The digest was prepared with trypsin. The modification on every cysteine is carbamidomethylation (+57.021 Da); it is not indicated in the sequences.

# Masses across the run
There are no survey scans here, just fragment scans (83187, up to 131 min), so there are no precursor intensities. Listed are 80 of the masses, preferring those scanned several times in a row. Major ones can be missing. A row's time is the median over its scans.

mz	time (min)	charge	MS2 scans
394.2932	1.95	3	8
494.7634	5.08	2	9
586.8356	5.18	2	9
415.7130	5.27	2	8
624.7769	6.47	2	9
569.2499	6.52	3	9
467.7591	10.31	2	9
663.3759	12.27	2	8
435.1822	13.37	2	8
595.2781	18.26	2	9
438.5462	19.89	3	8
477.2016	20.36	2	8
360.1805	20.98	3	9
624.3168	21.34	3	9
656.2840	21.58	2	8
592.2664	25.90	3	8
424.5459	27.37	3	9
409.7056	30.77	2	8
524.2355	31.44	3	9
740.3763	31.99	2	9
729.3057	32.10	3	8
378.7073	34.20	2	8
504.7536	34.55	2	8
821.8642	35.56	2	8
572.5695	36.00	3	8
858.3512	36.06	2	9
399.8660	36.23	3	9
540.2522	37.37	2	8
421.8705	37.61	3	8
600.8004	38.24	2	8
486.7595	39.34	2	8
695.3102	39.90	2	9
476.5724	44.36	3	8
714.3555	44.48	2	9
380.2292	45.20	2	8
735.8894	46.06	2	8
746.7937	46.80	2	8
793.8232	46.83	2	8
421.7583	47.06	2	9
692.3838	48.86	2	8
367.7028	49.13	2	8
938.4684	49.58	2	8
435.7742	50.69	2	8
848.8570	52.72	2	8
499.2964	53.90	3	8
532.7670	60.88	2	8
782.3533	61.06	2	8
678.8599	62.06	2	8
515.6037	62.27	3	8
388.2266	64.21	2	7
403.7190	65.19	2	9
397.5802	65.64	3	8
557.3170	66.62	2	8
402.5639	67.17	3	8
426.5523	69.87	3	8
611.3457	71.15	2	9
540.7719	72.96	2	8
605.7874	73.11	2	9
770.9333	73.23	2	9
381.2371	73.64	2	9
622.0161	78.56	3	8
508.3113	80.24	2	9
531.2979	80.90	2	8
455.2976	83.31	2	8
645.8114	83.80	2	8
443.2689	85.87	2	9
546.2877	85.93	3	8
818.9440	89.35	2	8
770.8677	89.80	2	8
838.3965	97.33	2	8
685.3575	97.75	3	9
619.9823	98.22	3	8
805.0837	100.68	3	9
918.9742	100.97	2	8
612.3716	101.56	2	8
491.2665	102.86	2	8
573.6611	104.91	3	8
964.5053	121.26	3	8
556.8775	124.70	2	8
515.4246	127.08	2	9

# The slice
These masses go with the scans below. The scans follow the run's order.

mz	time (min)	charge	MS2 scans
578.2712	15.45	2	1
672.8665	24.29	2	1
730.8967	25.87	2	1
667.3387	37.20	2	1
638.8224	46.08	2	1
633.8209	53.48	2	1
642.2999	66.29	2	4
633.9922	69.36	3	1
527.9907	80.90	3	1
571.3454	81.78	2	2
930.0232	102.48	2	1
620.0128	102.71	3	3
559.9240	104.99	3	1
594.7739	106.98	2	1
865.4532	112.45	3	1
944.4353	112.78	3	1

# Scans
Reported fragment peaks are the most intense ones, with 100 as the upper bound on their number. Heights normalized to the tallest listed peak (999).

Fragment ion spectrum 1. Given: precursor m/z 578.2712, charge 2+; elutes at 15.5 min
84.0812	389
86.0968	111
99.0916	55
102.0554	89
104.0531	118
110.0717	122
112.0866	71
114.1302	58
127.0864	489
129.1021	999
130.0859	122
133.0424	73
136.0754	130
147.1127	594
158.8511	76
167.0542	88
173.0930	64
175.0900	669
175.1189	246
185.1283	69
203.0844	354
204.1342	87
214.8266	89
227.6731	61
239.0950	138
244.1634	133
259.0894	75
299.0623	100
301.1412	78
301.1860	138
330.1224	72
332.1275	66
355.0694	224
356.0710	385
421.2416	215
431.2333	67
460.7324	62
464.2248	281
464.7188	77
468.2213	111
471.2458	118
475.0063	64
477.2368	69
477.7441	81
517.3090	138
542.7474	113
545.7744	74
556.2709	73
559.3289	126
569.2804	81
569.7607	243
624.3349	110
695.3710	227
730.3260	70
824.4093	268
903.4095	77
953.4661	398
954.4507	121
Labelled peaks: 147.1127: y1; 204.1342: y2; 624.3349: y5; 695.3710: y6; 824.4093: y7; 953.4661: y8; 477.2368: y8^2; 542.7474: y9^2; 203.0844: b2; 332.1275: b3; 129.1021: y1-H2O; 130.0859: y1-NH3; 468.2213: y8-H2O^2; 175.0900: a2; 569.7607: precursor-NH3^2; 84.0812: K-NH3 immonium; 102.0554: E immonium; 104.0531: M immonium; 136.0754: Y immonium
Best match: AMEEAYKEGK
Confidence in the match: almost certain

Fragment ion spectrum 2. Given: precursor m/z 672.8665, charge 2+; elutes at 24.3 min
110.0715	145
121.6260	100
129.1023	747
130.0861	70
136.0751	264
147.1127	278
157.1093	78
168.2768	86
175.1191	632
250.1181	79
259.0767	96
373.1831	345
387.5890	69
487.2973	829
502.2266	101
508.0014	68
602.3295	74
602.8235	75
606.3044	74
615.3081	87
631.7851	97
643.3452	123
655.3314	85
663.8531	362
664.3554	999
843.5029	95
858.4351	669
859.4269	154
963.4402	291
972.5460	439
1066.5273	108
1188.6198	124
Labelled peaks: 175.1191: y1; 487.2973: y4; 602.3295: y5; 843.5029: y7; 972.5460: y8; 1188.6198: y10; 373.1831: b3; 502.2266: b4; 615.3081: b5; 858.4351: b7; 157.1093: y1-H2O; 663.8531: precursor-H2O^2; 664.3554: precursor-NH3^2
Best match: RTDELKDVNVR
Confidence in the match: almost certain

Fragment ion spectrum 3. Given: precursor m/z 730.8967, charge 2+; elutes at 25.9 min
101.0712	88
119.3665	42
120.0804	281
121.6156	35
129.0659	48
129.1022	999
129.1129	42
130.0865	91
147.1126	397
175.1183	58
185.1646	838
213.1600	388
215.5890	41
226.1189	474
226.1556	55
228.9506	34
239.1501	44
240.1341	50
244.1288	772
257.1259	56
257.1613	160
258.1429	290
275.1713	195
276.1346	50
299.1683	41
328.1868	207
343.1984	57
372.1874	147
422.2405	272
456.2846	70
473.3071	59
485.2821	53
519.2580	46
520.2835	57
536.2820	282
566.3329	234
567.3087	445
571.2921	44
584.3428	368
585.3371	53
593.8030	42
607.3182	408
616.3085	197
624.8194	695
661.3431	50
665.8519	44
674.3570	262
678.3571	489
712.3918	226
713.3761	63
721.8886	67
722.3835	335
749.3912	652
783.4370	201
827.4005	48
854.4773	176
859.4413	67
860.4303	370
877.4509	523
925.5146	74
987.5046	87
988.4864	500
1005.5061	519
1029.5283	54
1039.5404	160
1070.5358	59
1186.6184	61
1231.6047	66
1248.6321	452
Labelled peaks: 147.1126: y1; 275.1713: y2; 422.2405: y3; 536.2820: y4; 607.3182: y5; 678.3571: y6; 749.3912: y7; 877.4509: y8; 1005.5061: y9; 567.3087: y10^2; 1248.6321: y11; 624.8194: y11^2; 674.3570: y12^2; 213.1600: b2; 328.1868: b3; 456.2846: b4; 584.3428: b5; 712.3918: b6; 783.4370: b7; 854.4773: b8; 925.5146: b9; 1039.5404: b10; 520.2835: b10^2; 1186.6184: b11; 129.1022: y1-H2O; 130.0865: y1-NH3; 257.1613: y2-H2O; 258.1429: y2-NH3; 519.2580: y4-NH3; 860.4303: y8-NH3; 988.4864: y9-NH3; 1231.6047: y11-NH3; 616.3085: y11-NH3^2; 665.8519: y12-NH3^2; 566.3329: b5-H2O; 185.1646: a2; 721.8886: precursor-H2O^2; 722.3835: precursor-NH3^2; 244.1288: internal DK; 257.1259: internal QQ; 276.1346: internal FQ; 343.1984: internal VDK; 372.1874: internal DKQ; 101.0712: Q immonium; 120.0804: F immonium
Best match: IVDKQQAAANFQK
Confidence in the match: almost certain

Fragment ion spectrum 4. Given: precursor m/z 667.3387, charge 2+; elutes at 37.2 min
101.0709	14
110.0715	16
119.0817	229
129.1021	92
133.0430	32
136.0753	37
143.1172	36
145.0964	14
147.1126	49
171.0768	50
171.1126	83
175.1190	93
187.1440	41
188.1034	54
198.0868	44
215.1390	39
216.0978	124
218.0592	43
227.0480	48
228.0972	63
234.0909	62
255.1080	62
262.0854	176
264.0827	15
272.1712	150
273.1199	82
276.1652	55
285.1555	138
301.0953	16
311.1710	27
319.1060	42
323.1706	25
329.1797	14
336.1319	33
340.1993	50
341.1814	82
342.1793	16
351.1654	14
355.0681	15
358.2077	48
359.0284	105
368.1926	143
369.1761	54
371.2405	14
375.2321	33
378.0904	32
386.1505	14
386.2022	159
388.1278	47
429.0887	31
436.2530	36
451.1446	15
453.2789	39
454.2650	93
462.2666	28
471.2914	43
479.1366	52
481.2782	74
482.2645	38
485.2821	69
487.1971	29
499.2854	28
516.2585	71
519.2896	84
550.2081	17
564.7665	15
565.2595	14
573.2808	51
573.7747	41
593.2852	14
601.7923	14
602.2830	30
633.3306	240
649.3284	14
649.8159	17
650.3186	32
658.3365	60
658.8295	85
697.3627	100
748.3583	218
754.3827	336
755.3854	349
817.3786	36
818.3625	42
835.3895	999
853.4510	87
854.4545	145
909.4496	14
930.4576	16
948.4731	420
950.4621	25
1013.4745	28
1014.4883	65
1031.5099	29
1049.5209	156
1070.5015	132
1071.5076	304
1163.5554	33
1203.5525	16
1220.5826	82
Labelled peaks: 175.1190: y1; 276.1652: y2; 375.2321: y3; 462.2666: y4; 519.2896: y5; 633.3306: y6; 748.3583: y7; 835.3895: y8; 948.4731: y9; 1049.5209: y10; 1163.5554: y11; 1220.5826: y12; 171.1126: b2; 285.1555: b3; 386.2022: b4; 499.2854: b5; 358.2077: y3-NH3; 817.3786: y8-H2O; 818.3625: y8-NH3; 930.4576: y9-H2O; 1031.5099: y10-H2O; 516.2585: y10-H2O^2; 573.2808: y11-H2O^2; 573.7747: y11-NH3^2; 1203.5525: y12-NH3; 601.7923: y12-H2O^2; 602.2830: y12-NH3^2; 368.1926: b4-H2O; 369.1761: b4-NH3; 481.2782: b5-H2O; 482.2645: b5-NH3; 143.1172: a2; 471.2914: a5; 658.3365: precursor-H2O^2; 658.8295: precursor-NH3^2; 187.1440: internal TL-CO; 188.1034: internal NT-CO; 198.0868: internal NT-H2O; 215.1390: internal TL; 216.0978: internal NT; 255.1080: internal GNT-H2O; 273.1199: internal GNT; 311.1710: internal NTL-H2O; 329.1797: internal NTL
Best match: LGNTLSDNGSVTR
Confidence in the match: almost certain

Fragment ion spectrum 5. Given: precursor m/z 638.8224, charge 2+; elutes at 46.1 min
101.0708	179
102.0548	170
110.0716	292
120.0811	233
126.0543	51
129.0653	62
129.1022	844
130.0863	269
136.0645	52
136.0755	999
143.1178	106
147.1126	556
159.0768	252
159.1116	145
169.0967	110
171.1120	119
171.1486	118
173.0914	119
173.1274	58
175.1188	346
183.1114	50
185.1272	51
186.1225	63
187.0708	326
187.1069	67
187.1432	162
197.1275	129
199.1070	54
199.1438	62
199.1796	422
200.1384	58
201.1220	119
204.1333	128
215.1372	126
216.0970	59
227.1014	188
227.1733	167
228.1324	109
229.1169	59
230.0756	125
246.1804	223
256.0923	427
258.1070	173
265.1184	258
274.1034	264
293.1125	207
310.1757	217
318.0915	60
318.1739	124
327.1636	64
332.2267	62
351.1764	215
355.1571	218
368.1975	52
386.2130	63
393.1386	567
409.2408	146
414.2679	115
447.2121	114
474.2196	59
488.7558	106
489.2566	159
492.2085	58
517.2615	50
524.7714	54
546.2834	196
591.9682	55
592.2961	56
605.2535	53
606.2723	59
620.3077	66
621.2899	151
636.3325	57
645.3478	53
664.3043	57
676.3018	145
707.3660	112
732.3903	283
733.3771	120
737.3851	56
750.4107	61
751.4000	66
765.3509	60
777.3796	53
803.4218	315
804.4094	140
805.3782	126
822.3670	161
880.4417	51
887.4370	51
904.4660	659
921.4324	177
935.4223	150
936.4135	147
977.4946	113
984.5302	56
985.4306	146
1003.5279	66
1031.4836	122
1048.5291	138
Labelled peaks: 147.1126: y1; 204.1333: y2; 318.1739: y3; 447.2121: y4; 546.2834: y5; 645.3478: y6; 732.3903: y7; 803.4218: y8; 904.4660: y9; 1003.5279: y10; 187.0708: b2; 274.1034: b3; 474.2196: b5; 129.1022: y1-H2O; 130.0863: y1-NH3; 186.1225: y2-H2O; 187.1069: y2-NH3; 887.4370: y9-NH3; 256.0923: b3-H2O; 355.1571: b4-H2O; 159.0768: a2; 102.0548: E immonium
Best match: DASVTASVVENGK
Confidence in the match: almost certain

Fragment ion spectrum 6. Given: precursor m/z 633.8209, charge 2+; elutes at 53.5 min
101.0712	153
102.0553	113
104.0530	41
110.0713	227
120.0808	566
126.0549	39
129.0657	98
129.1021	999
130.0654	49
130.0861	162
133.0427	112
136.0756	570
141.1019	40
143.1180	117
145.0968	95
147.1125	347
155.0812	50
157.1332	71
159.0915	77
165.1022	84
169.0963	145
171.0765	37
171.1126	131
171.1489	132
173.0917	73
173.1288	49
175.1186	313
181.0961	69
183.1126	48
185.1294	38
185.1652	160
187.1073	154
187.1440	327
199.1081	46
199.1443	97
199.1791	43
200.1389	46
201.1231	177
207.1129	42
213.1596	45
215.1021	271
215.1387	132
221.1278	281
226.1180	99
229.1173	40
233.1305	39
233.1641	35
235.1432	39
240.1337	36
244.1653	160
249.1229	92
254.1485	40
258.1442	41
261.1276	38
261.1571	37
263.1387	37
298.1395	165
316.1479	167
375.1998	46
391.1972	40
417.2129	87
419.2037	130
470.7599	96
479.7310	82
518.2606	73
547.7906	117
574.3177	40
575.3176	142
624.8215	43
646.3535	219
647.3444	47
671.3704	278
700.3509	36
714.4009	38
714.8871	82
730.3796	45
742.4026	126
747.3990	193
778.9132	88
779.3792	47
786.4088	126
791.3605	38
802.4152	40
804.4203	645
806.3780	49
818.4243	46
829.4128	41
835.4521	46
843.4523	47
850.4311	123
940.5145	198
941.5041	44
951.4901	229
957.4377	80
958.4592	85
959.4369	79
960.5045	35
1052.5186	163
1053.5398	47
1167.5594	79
Labelled peaks: 175.1186: y1; 375.1998: y3; 575.3176: y5; 646.3535: y6; 747.3990: y7; 804.4203: y8; 951.4901: y9; 1052.5186: y10; 1167.5594: y11; 215.1021: b2; 316.1479: b3; 730.3796: y7-NH3; 786.4088: y8-H2O; 518.2606: y10-NH3^2; 298.1395: b3-H2O; 187.1073: a2; 624.8215: precursor-H2O^2; 102.0553: E immonium; 120.0808: F immonium
Best match: VDTFGTATVAER
Confidence in the match: almost certain

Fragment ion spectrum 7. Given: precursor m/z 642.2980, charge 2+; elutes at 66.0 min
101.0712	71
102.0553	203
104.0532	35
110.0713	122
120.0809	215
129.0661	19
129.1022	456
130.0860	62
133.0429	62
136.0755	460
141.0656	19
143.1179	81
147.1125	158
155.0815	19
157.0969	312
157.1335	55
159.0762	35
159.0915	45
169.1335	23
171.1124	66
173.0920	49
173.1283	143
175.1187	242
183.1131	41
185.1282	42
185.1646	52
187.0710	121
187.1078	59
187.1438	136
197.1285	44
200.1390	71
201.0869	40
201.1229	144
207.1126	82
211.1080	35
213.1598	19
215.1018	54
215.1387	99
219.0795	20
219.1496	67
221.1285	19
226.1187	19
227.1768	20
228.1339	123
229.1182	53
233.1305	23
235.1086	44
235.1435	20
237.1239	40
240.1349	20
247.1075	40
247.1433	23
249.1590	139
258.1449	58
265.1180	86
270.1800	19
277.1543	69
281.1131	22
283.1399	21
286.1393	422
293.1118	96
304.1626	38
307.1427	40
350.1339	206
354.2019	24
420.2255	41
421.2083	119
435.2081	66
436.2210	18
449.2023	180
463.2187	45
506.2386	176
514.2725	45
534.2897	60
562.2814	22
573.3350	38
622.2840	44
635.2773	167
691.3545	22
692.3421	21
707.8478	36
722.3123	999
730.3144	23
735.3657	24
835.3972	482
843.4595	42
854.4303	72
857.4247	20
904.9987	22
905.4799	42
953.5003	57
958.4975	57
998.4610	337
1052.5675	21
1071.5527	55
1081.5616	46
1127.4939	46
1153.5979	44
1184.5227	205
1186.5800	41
Labelled peaks: 175.1187: y1; 304.1626: y2; 506.2386: y4; 635.2773: y5; 722.3123: y6; 835.3972: y7; 998.4610: y8; 1127.4939: y9; 1184.5227: y10; 157.0969: b2; 286.1393: b3; 449.2023: b4; 562.2814: b5; 129.1022: a2; 258.1449: a3; 421.2083: a4; 534.2897: a5; 159.0762: internal GE-CO; 173.0920: internal EA-CO; 173.1283: internal IS-CO; 183.1131: internal IS-H2O; 187.0710: internal GE; 201.0869: internal EA; 201.1229: internal IS; 249.1590: internal YI-CO; 265.1180: internal EY-CO; 277.1543: internal YI; 293.1118: internal EY; 350.1339: internal GEY; 463.2187: internal GEYI; 102.0553: E immonium; 104.0532: M immonium; 136.0755: Y immonium
Best match: VGEYISEAMER
Confidence in the match: almost certain

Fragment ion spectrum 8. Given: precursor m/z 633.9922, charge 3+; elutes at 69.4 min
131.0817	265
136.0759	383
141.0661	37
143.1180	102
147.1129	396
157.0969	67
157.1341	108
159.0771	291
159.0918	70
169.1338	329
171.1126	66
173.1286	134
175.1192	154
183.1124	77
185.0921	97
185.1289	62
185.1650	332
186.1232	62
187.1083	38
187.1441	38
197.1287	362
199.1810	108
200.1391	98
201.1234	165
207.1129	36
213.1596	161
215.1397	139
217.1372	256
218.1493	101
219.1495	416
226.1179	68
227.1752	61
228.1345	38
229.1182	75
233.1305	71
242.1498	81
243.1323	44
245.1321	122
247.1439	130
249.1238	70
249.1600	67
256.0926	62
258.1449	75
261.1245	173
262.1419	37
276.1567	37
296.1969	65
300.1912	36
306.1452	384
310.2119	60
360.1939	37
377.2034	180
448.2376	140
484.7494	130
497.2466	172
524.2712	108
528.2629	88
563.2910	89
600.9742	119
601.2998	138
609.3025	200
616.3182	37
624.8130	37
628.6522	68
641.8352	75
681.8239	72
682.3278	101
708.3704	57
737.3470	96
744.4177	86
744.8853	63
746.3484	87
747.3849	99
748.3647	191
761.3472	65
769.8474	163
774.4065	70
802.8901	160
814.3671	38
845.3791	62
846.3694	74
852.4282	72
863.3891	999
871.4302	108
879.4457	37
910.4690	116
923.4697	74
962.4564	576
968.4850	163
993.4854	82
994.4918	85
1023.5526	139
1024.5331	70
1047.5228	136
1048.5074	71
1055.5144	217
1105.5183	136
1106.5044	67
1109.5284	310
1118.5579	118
Labelled peaks: 147.1129: y1; 262.1419: y2; 524.2712: y4; 774.4065: y6; 1105.5183: y9; 681.8239: y12^2; 746.3484: y13^2; 802.8901: y14^2; 852.4282: y15^2; 600.9742: y16^3; 197.1287: b2; 296.1969: b3; 737.3470: y13-H2O^2; 1109.5284: b11-NH3; 169.1338: a2; 258.1449: internal TGV; 310.2119: internal PVI; 136.0759: Y immonium; 682.3278: y12^2 isotope
Best match: VPVIETGVGNCHIYVDK
Confidence in the match: almost certain

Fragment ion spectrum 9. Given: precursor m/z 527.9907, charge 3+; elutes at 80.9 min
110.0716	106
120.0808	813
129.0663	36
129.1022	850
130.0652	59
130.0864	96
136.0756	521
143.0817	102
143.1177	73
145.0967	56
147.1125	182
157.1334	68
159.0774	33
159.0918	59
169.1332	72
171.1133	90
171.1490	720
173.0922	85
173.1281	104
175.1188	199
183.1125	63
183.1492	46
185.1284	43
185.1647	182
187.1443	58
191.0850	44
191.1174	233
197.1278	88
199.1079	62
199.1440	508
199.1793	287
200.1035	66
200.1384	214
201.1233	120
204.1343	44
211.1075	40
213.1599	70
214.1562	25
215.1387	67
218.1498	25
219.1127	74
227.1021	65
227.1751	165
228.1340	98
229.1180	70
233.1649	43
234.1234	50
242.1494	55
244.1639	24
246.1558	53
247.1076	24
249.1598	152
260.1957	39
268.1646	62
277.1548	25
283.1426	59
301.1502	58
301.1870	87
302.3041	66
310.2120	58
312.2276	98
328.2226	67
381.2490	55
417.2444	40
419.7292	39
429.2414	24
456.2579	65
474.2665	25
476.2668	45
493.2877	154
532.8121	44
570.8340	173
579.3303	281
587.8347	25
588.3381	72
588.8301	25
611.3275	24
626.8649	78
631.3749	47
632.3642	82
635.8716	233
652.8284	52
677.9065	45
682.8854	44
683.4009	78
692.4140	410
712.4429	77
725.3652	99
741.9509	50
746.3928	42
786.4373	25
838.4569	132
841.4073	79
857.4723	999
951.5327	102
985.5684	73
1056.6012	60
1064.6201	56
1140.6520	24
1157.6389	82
Labelled peaks: 175.1188: y1; 417.2444: y3; 631.3749: y5; 857.4723: y7; 429.2414: y7^2; 985.5684: y8; 493.2877: y8^2; 1056.6012: y9; 579.3303: y10^2; 635.8716: y11^2; 692.4140: y12^2; 741.9509: y13^2; 199.1440: b2; 312.2276: b3; 626.8649: y11-H2O^2; 171.1490: a2; 301.1870: internal TAK; 310.2120: internal LLT-H2O; 328.2226: internal LLT
Best match: VVLLTAKPETILER
Confidence in the match: almost certain
Probable co-eluting peptide: AFTAQIIINHVEAR (3+), giving 219.1127: b2; 246.1558: y2; 474.2665: y4; 611.3275: y5; 725.3652: y6; 838.4569: y7; 951.5327: y8; 1064.6201: y9

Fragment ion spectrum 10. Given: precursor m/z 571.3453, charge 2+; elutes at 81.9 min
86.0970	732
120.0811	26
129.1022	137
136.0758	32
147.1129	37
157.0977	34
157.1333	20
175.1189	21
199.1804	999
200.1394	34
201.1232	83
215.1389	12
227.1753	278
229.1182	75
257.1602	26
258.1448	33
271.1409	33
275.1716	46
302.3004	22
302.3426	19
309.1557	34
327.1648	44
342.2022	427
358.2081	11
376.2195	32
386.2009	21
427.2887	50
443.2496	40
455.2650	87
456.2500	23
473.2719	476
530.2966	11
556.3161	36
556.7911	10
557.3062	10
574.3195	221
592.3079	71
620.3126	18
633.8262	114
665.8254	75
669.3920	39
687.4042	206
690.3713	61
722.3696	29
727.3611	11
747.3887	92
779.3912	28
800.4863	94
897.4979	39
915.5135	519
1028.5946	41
Labelled peaks: 147.1129: y1; 275.1716: y2; 376.2195: y3; 473.2719: y4; 574.3195: y5; 687.4042: y6; 800.4863: y7; 915.5135: y8; 1028.5946: y9; 227.1753: b2; 342.2022: b3; 129.1022: y1-H2O; 257.1602: y2-H2O; 258.1448: y2-NH3; 358.2081: y3-H2O; 455.2650: y4-H2O; 456.2500: y4-NH3; 669.3920: y6-H2O; 897.4979: y8-H2O; 199.1804: a2; 201.1232: internal ID-CO; 215.1389: internal LT; 229.1182: internal ID; 309.1557: internal PTQ-H2O; 327.1648: internal PTQ; 443.2496: internal DILT; 86.0970: L/I immonium
Best match: LIDILTPTQK
Confidence in the match: almost certain

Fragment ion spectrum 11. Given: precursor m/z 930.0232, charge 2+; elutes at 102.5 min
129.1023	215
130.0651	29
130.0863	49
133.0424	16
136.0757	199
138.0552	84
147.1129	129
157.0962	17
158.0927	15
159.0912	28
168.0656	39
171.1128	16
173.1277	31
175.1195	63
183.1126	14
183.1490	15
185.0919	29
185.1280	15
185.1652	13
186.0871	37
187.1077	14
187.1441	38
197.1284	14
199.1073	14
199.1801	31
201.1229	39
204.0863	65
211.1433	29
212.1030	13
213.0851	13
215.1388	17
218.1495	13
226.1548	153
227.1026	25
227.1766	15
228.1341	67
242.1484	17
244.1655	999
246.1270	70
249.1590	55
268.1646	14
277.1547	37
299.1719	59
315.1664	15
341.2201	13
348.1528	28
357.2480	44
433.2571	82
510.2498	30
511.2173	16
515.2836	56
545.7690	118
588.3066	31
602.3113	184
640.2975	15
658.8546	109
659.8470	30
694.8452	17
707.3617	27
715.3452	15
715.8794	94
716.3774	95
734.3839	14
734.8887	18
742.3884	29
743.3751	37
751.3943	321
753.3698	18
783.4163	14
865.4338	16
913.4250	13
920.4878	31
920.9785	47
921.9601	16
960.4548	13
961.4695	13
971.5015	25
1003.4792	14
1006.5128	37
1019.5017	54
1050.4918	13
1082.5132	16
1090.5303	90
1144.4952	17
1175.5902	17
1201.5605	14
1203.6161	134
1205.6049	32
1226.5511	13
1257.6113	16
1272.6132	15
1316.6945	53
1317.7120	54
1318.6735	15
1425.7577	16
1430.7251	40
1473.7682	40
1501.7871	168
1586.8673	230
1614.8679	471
Labelled peaks: 147.1129: y1; 244.1655: y2; 357.2480: y3; 1425.7577: y13; 277.1547: b2; 433.2571: b3; 716.3774: b5; 1019.5017: b8; 510.2498: b8^2; 1090.5303: b9; 545.7690: b9^2; 1203.6161: b10; 602.3113: b10^2; 1316.6945: b11; 658.8546: b11^2; 1430.7251: b12; 715.8794: b12^2; 1501.7871: b13; 751.3943: b13^2; 1614.8679: b14; 129.1023: y1-H2O; 130.0863: y1-NH3; 226.1548: y2-H2O; 707.3617: b12-NH3^2; 742.3884: b13-H2O^2; 249.1590: a2; 1586.8673: a14; 158.0927: internal NA-CO; 183.1490: internal IP-CO; 185.1280: internal AL; 186.0871: internal NA; 199.1801: internal LL-CO; 211.1433: internal IP; 227.1766: internal LL; 228.1341: internal LN; 299.1719: internal LNA; 341.2201: internal LLN; 136.0757: Y immonium; 159.0912: W immonium
Best match: LYRPWSSEALLNAIPK with an M+1 precursor
Confidence in the match: highly likely

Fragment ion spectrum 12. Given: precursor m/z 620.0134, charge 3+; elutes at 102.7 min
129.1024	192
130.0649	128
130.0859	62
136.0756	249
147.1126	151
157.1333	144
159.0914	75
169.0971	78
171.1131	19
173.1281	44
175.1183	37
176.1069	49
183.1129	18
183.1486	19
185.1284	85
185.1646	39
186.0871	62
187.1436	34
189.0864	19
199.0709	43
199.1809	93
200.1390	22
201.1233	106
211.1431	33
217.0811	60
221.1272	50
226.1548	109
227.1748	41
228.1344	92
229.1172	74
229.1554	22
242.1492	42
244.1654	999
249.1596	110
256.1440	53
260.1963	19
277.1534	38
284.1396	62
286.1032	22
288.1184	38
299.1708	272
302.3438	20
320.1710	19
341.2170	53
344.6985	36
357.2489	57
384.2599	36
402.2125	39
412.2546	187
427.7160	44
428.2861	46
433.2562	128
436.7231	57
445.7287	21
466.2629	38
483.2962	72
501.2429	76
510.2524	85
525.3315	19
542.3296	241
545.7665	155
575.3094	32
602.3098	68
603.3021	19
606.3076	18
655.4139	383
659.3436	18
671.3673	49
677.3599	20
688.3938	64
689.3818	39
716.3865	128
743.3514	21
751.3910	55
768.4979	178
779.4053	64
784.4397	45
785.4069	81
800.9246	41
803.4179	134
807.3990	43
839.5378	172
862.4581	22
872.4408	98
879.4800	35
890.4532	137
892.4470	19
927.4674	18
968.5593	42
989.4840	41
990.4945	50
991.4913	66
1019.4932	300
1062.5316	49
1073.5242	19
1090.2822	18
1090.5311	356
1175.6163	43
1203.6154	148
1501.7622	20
Labelled peaks: 147.1126: y1; 244.1654: y2; 357.2489: y3; 428.2861: y4; 542.3296: y5; 655.4139: y6; 768.4979: y7; 839.5378: y8; 277.1534: b2; 433.2562: b3; 716.3865: b5; 803.4179: b6; 402.2125: b6^2; 890.4532: b7; 445.7287: b7^2; 1019.4932: b8; 510.2524: b8^2; 1090.5311: b9; 545.7665: b9^2; 1203.6154: b10; 602.3098: b10^2; 751.3910: b13^2; 129.1024: y1-H2O; 130.0859: y1-NH3; 226.1548: y2-H2O; 785.4069: b6-H2O; 872.4408: b7-H2O; 436.7231: b7-H2O^2; 501.2429: b8-H2O^2; 249.1596: a2; 688.3938: a5; 862.4581: a7; 991.4913: a8; 1062.5316: a9; 1175.6163: a10; 157.1333: internal AL-CO; 183.1486: internal IP-CO; 185.1284: internal AL; 186.0871: internal NA; 189.0864: internal SE-CO; 199.0709: internal SE-H2O; 199.1809: internal LL-CO; 200.1390: internal LN-CO; 211.1431: internal IP; 217.0811: internal SE; 227.1748: internal LL; 228.1344: internal LN; 256.1440: internal PW-CO; 284.1396: internal PW; 288.1184: internal SEA; 299.1708: internal LNA; 320.1710: internal YR; 341.2170: internal LLN; 412.2546: internal ALLN; 603.3021: internal YRPW; 136.0756: Y immonium; 159.0914: W immonium
Best match: LYRPWSSEALLNAIPK
Confidence in the match: almost certain

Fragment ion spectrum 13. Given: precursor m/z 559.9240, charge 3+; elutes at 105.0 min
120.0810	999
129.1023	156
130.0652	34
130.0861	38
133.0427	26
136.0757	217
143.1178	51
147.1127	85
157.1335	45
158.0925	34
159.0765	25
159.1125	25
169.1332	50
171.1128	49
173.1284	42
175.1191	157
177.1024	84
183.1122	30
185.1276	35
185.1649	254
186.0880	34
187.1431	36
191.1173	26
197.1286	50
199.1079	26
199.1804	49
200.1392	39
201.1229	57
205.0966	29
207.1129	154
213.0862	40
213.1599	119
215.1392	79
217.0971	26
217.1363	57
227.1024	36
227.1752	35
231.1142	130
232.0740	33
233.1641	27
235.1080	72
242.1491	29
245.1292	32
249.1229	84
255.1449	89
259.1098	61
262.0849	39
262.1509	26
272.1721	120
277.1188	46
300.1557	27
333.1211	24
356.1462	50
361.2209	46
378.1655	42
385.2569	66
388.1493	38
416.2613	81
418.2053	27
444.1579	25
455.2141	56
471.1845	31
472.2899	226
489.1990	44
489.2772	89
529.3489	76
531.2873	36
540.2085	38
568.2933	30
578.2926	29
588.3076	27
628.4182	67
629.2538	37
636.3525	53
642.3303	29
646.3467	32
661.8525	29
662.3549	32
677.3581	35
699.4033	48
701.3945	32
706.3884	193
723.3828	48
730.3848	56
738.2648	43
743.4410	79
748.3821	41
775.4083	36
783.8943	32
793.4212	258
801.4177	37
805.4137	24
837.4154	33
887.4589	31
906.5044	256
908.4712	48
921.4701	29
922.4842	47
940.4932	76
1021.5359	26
Labelled peaks: 175.1191: y1; 272.1721: y2; 385.2569: y3; 472.2899: y4; 706.3884: y6; 793.4212: y7; 940.4932: y8; 277.1188: b2; 158.0925: y1-NH3; 255.1449: y2-NH3; 775.4083: y7-H2O; 922.4842: y8-H2O; 259.1098: b2-H2O; 388.1493: b3-H2O; 489.1990: b4-H2O; 249.1229: a2; 378.1655: a3; 333.1211: internal TCA; 120.0810: F immonium; 133.0427: C(cam) immonium
Best match: EFETCAFSFSSLPR
Confidence in the match: almost certain

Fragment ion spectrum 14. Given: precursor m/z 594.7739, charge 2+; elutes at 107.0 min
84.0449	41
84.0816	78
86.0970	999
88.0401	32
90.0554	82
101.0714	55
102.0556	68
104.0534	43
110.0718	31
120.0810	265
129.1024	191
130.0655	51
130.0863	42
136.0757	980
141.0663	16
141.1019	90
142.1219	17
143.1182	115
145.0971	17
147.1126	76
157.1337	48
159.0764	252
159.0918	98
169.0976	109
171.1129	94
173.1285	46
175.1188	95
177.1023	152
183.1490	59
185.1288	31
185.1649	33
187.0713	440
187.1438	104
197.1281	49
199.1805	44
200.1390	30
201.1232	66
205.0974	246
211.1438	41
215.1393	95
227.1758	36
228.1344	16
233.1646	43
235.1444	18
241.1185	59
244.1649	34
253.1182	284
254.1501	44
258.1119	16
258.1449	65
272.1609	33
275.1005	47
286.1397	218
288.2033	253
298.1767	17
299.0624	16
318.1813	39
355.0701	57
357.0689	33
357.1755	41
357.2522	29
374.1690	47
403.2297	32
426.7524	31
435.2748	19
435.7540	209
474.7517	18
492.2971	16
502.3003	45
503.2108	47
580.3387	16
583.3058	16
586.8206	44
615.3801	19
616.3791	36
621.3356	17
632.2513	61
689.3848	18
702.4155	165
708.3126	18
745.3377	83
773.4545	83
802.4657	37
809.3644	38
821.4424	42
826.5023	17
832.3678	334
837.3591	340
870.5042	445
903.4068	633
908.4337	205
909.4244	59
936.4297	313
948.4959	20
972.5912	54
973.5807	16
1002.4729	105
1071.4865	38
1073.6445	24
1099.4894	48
Labelled peaks: 90.0554: y1; 253.1182: y2; 503.2108: y4; 632.2513: y5; 745.3377: y6; 832.3678: y7; 903.4068: y8; 1002.4729: y9; 187.0713: b2; 286.1397: b3; 357.1755: b4; 837.3591: b8; 936.4297: b9; 1099.4894: b10; 88.0401: a1; 159.0764: a2; 258.1449: a3; 809.3644: a8; 908.4337: a9; 143.1182: internal AV-CO; 171.1129: internal AV; 173.1285: internal SI-CO; 201.1232: internal SI; 254.1501: internal ASI-H2O; 272.1609: internal ASI; 84.0449: E-H2O immonium; 86.0970: L/I immonium; 102.0556: E immonium; 136.0757: Y immonium
Best match: DAVASIEEVYA + a sodium ion in place of a proton (+21.982 Da) (site open)
Confidence in the match: highly likely

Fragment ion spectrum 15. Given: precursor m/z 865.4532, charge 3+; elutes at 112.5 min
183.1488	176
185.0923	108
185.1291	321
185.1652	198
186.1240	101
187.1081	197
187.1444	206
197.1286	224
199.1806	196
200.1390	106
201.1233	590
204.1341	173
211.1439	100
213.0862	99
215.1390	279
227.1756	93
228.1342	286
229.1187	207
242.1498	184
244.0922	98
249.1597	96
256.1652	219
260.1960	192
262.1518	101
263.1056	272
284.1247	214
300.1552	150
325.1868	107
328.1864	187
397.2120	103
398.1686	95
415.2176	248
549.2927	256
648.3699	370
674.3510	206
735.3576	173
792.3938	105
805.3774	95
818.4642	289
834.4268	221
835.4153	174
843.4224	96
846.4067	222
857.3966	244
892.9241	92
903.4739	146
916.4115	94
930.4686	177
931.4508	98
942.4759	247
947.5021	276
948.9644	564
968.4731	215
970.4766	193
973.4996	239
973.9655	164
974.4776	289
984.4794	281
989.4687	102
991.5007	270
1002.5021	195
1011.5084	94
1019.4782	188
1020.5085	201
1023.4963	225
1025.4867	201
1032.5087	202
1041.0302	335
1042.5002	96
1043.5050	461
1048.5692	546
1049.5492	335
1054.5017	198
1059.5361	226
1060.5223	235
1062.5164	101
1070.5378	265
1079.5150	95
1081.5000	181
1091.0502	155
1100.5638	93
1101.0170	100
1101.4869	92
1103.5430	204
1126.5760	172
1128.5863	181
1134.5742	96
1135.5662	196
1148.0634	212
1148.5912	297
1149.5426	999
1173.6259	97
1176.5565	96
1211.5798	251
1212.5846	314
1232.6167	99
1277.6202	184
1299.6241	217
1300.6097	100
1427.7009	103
Labelled peaks: 262.1518: y2; 549.2927: y5; 648.3699: y6; 818.4642: y8; 947.5021: y9; 1048.5692: y10; 792.3938: y15^2; 1041.0302: y20^2; 185.1291: b2; 256.1652: b3; 1173.6259: b12; 1032.5087: y20-NH3^2
Best match: AIAIGSPLGTEYAN(deam)SVTEGIVSSLSR with an M+1 precursor
Confidence in the match: highly likely

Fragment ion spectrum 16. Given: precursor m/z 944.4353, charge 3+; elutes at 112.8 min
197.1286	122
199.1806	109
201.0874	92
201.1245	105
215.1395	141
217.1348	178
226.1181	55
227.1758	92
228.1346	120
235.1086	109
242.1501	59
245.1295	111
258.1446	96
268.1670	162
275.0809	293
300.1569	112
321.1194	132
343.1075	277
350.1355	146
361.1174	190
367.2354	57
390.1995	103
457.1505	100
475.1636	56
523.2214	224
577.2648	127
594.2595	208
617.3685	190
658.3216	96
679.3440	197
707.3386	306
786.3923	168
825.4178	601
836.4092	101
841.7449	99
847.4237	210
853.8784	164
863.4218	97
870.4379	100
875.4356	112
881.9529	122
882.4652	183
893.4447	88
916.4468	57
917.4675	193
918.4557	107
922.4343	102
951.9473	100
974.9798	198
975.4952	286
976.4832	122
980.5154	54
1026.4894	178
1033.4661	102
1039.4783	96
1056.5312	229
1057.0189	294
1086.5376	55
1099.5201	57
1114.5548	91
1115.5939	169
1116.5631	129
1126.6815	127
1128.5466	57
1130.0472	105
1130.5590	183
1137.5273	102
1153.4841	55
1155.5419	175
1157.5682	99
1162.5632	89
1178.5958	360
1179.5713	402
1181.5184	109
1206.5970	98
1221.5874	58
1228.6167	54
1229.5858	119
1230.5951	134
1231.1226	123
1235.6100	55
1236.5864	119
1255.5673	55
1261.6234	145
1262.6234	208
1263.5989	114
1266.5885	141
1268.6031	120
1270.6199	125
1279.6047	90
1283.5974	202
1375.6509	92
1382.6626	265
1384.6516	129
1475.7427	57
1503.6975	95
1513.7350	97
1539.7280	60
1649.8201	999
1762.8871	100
Labelled peaks: 390.1995: y3; 617.3685: y5; 863.4218: y7; 1026.4894: y8; 1155.5419: y9; 1283.5974: y10; 1382.6626: y11; 1649.8201: y14; 825.4178: y14^2; 1762.8871: y15; 881.9529: y15^2; 917.4675: y16^2; 974.9798: y17^2; 1056.5312: y18^2; 1130.0472: y19^2; 1178.5958: y20^2; 1235.6100: y21^2; 201.0874: b2; 361.1174: b3; 475.1636: b4; 258.1446: y2-H2O; 1137.5273: y9-H2O; 1266.5885: y10-NH3; 343.1075: b3-H2O; 457.1505: b4-H2O; 268.1670: internal PAV; 300.1569: internal DAL; 350.1355: internal YDA; 367.2354: internal PAVV; 523.2214: internal PFYD; 594.2595: internal PFYDA; 707.3386: internal PFYDAL; 1130.5590: y19^2 isotope
Best match: EACNPFYDALPAVVQEYMDKVNEK with an M+1 precursor
Confidence in the match: almost certain

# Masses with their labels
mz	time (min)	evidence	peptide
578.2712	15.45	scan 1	AMEEAYKEGK
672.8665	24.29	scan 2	RTDELKDVNVR
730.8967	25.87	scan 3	IVDKQQAAANFQK
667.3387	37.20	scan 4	LGNTLSDNGSVTR
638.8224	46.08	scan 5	DASVTASVVENGK
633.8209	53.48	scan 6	VDTFGTATVAER
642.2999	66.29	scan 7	VGEYISEAMER
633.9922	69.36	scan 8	VPVIETGVGNCHIYVDK
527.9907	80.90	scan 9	VVLLTAKPETILER
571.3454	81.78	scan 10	LIDILTPTQK
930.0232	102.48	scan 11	LYRPWSSEALLNAIPK with an M+1 precursor
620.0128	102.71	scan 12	LYRPWSSEALLNAIPK
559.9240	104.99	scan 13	EFETCAFSFSSLPR
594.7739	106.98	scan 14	DAVASIEEVYA and a sodium ion in place of a proton (+21.982 Da), position not fixed by the fragments
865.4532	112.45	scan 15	AIAIGSPLGTEYAN(deam)SVTEGIVSSLSR with an M+1 precursor
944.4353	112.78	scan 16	EACNPFYDALPAVVQEYMDKVNEK with an M+1 precursor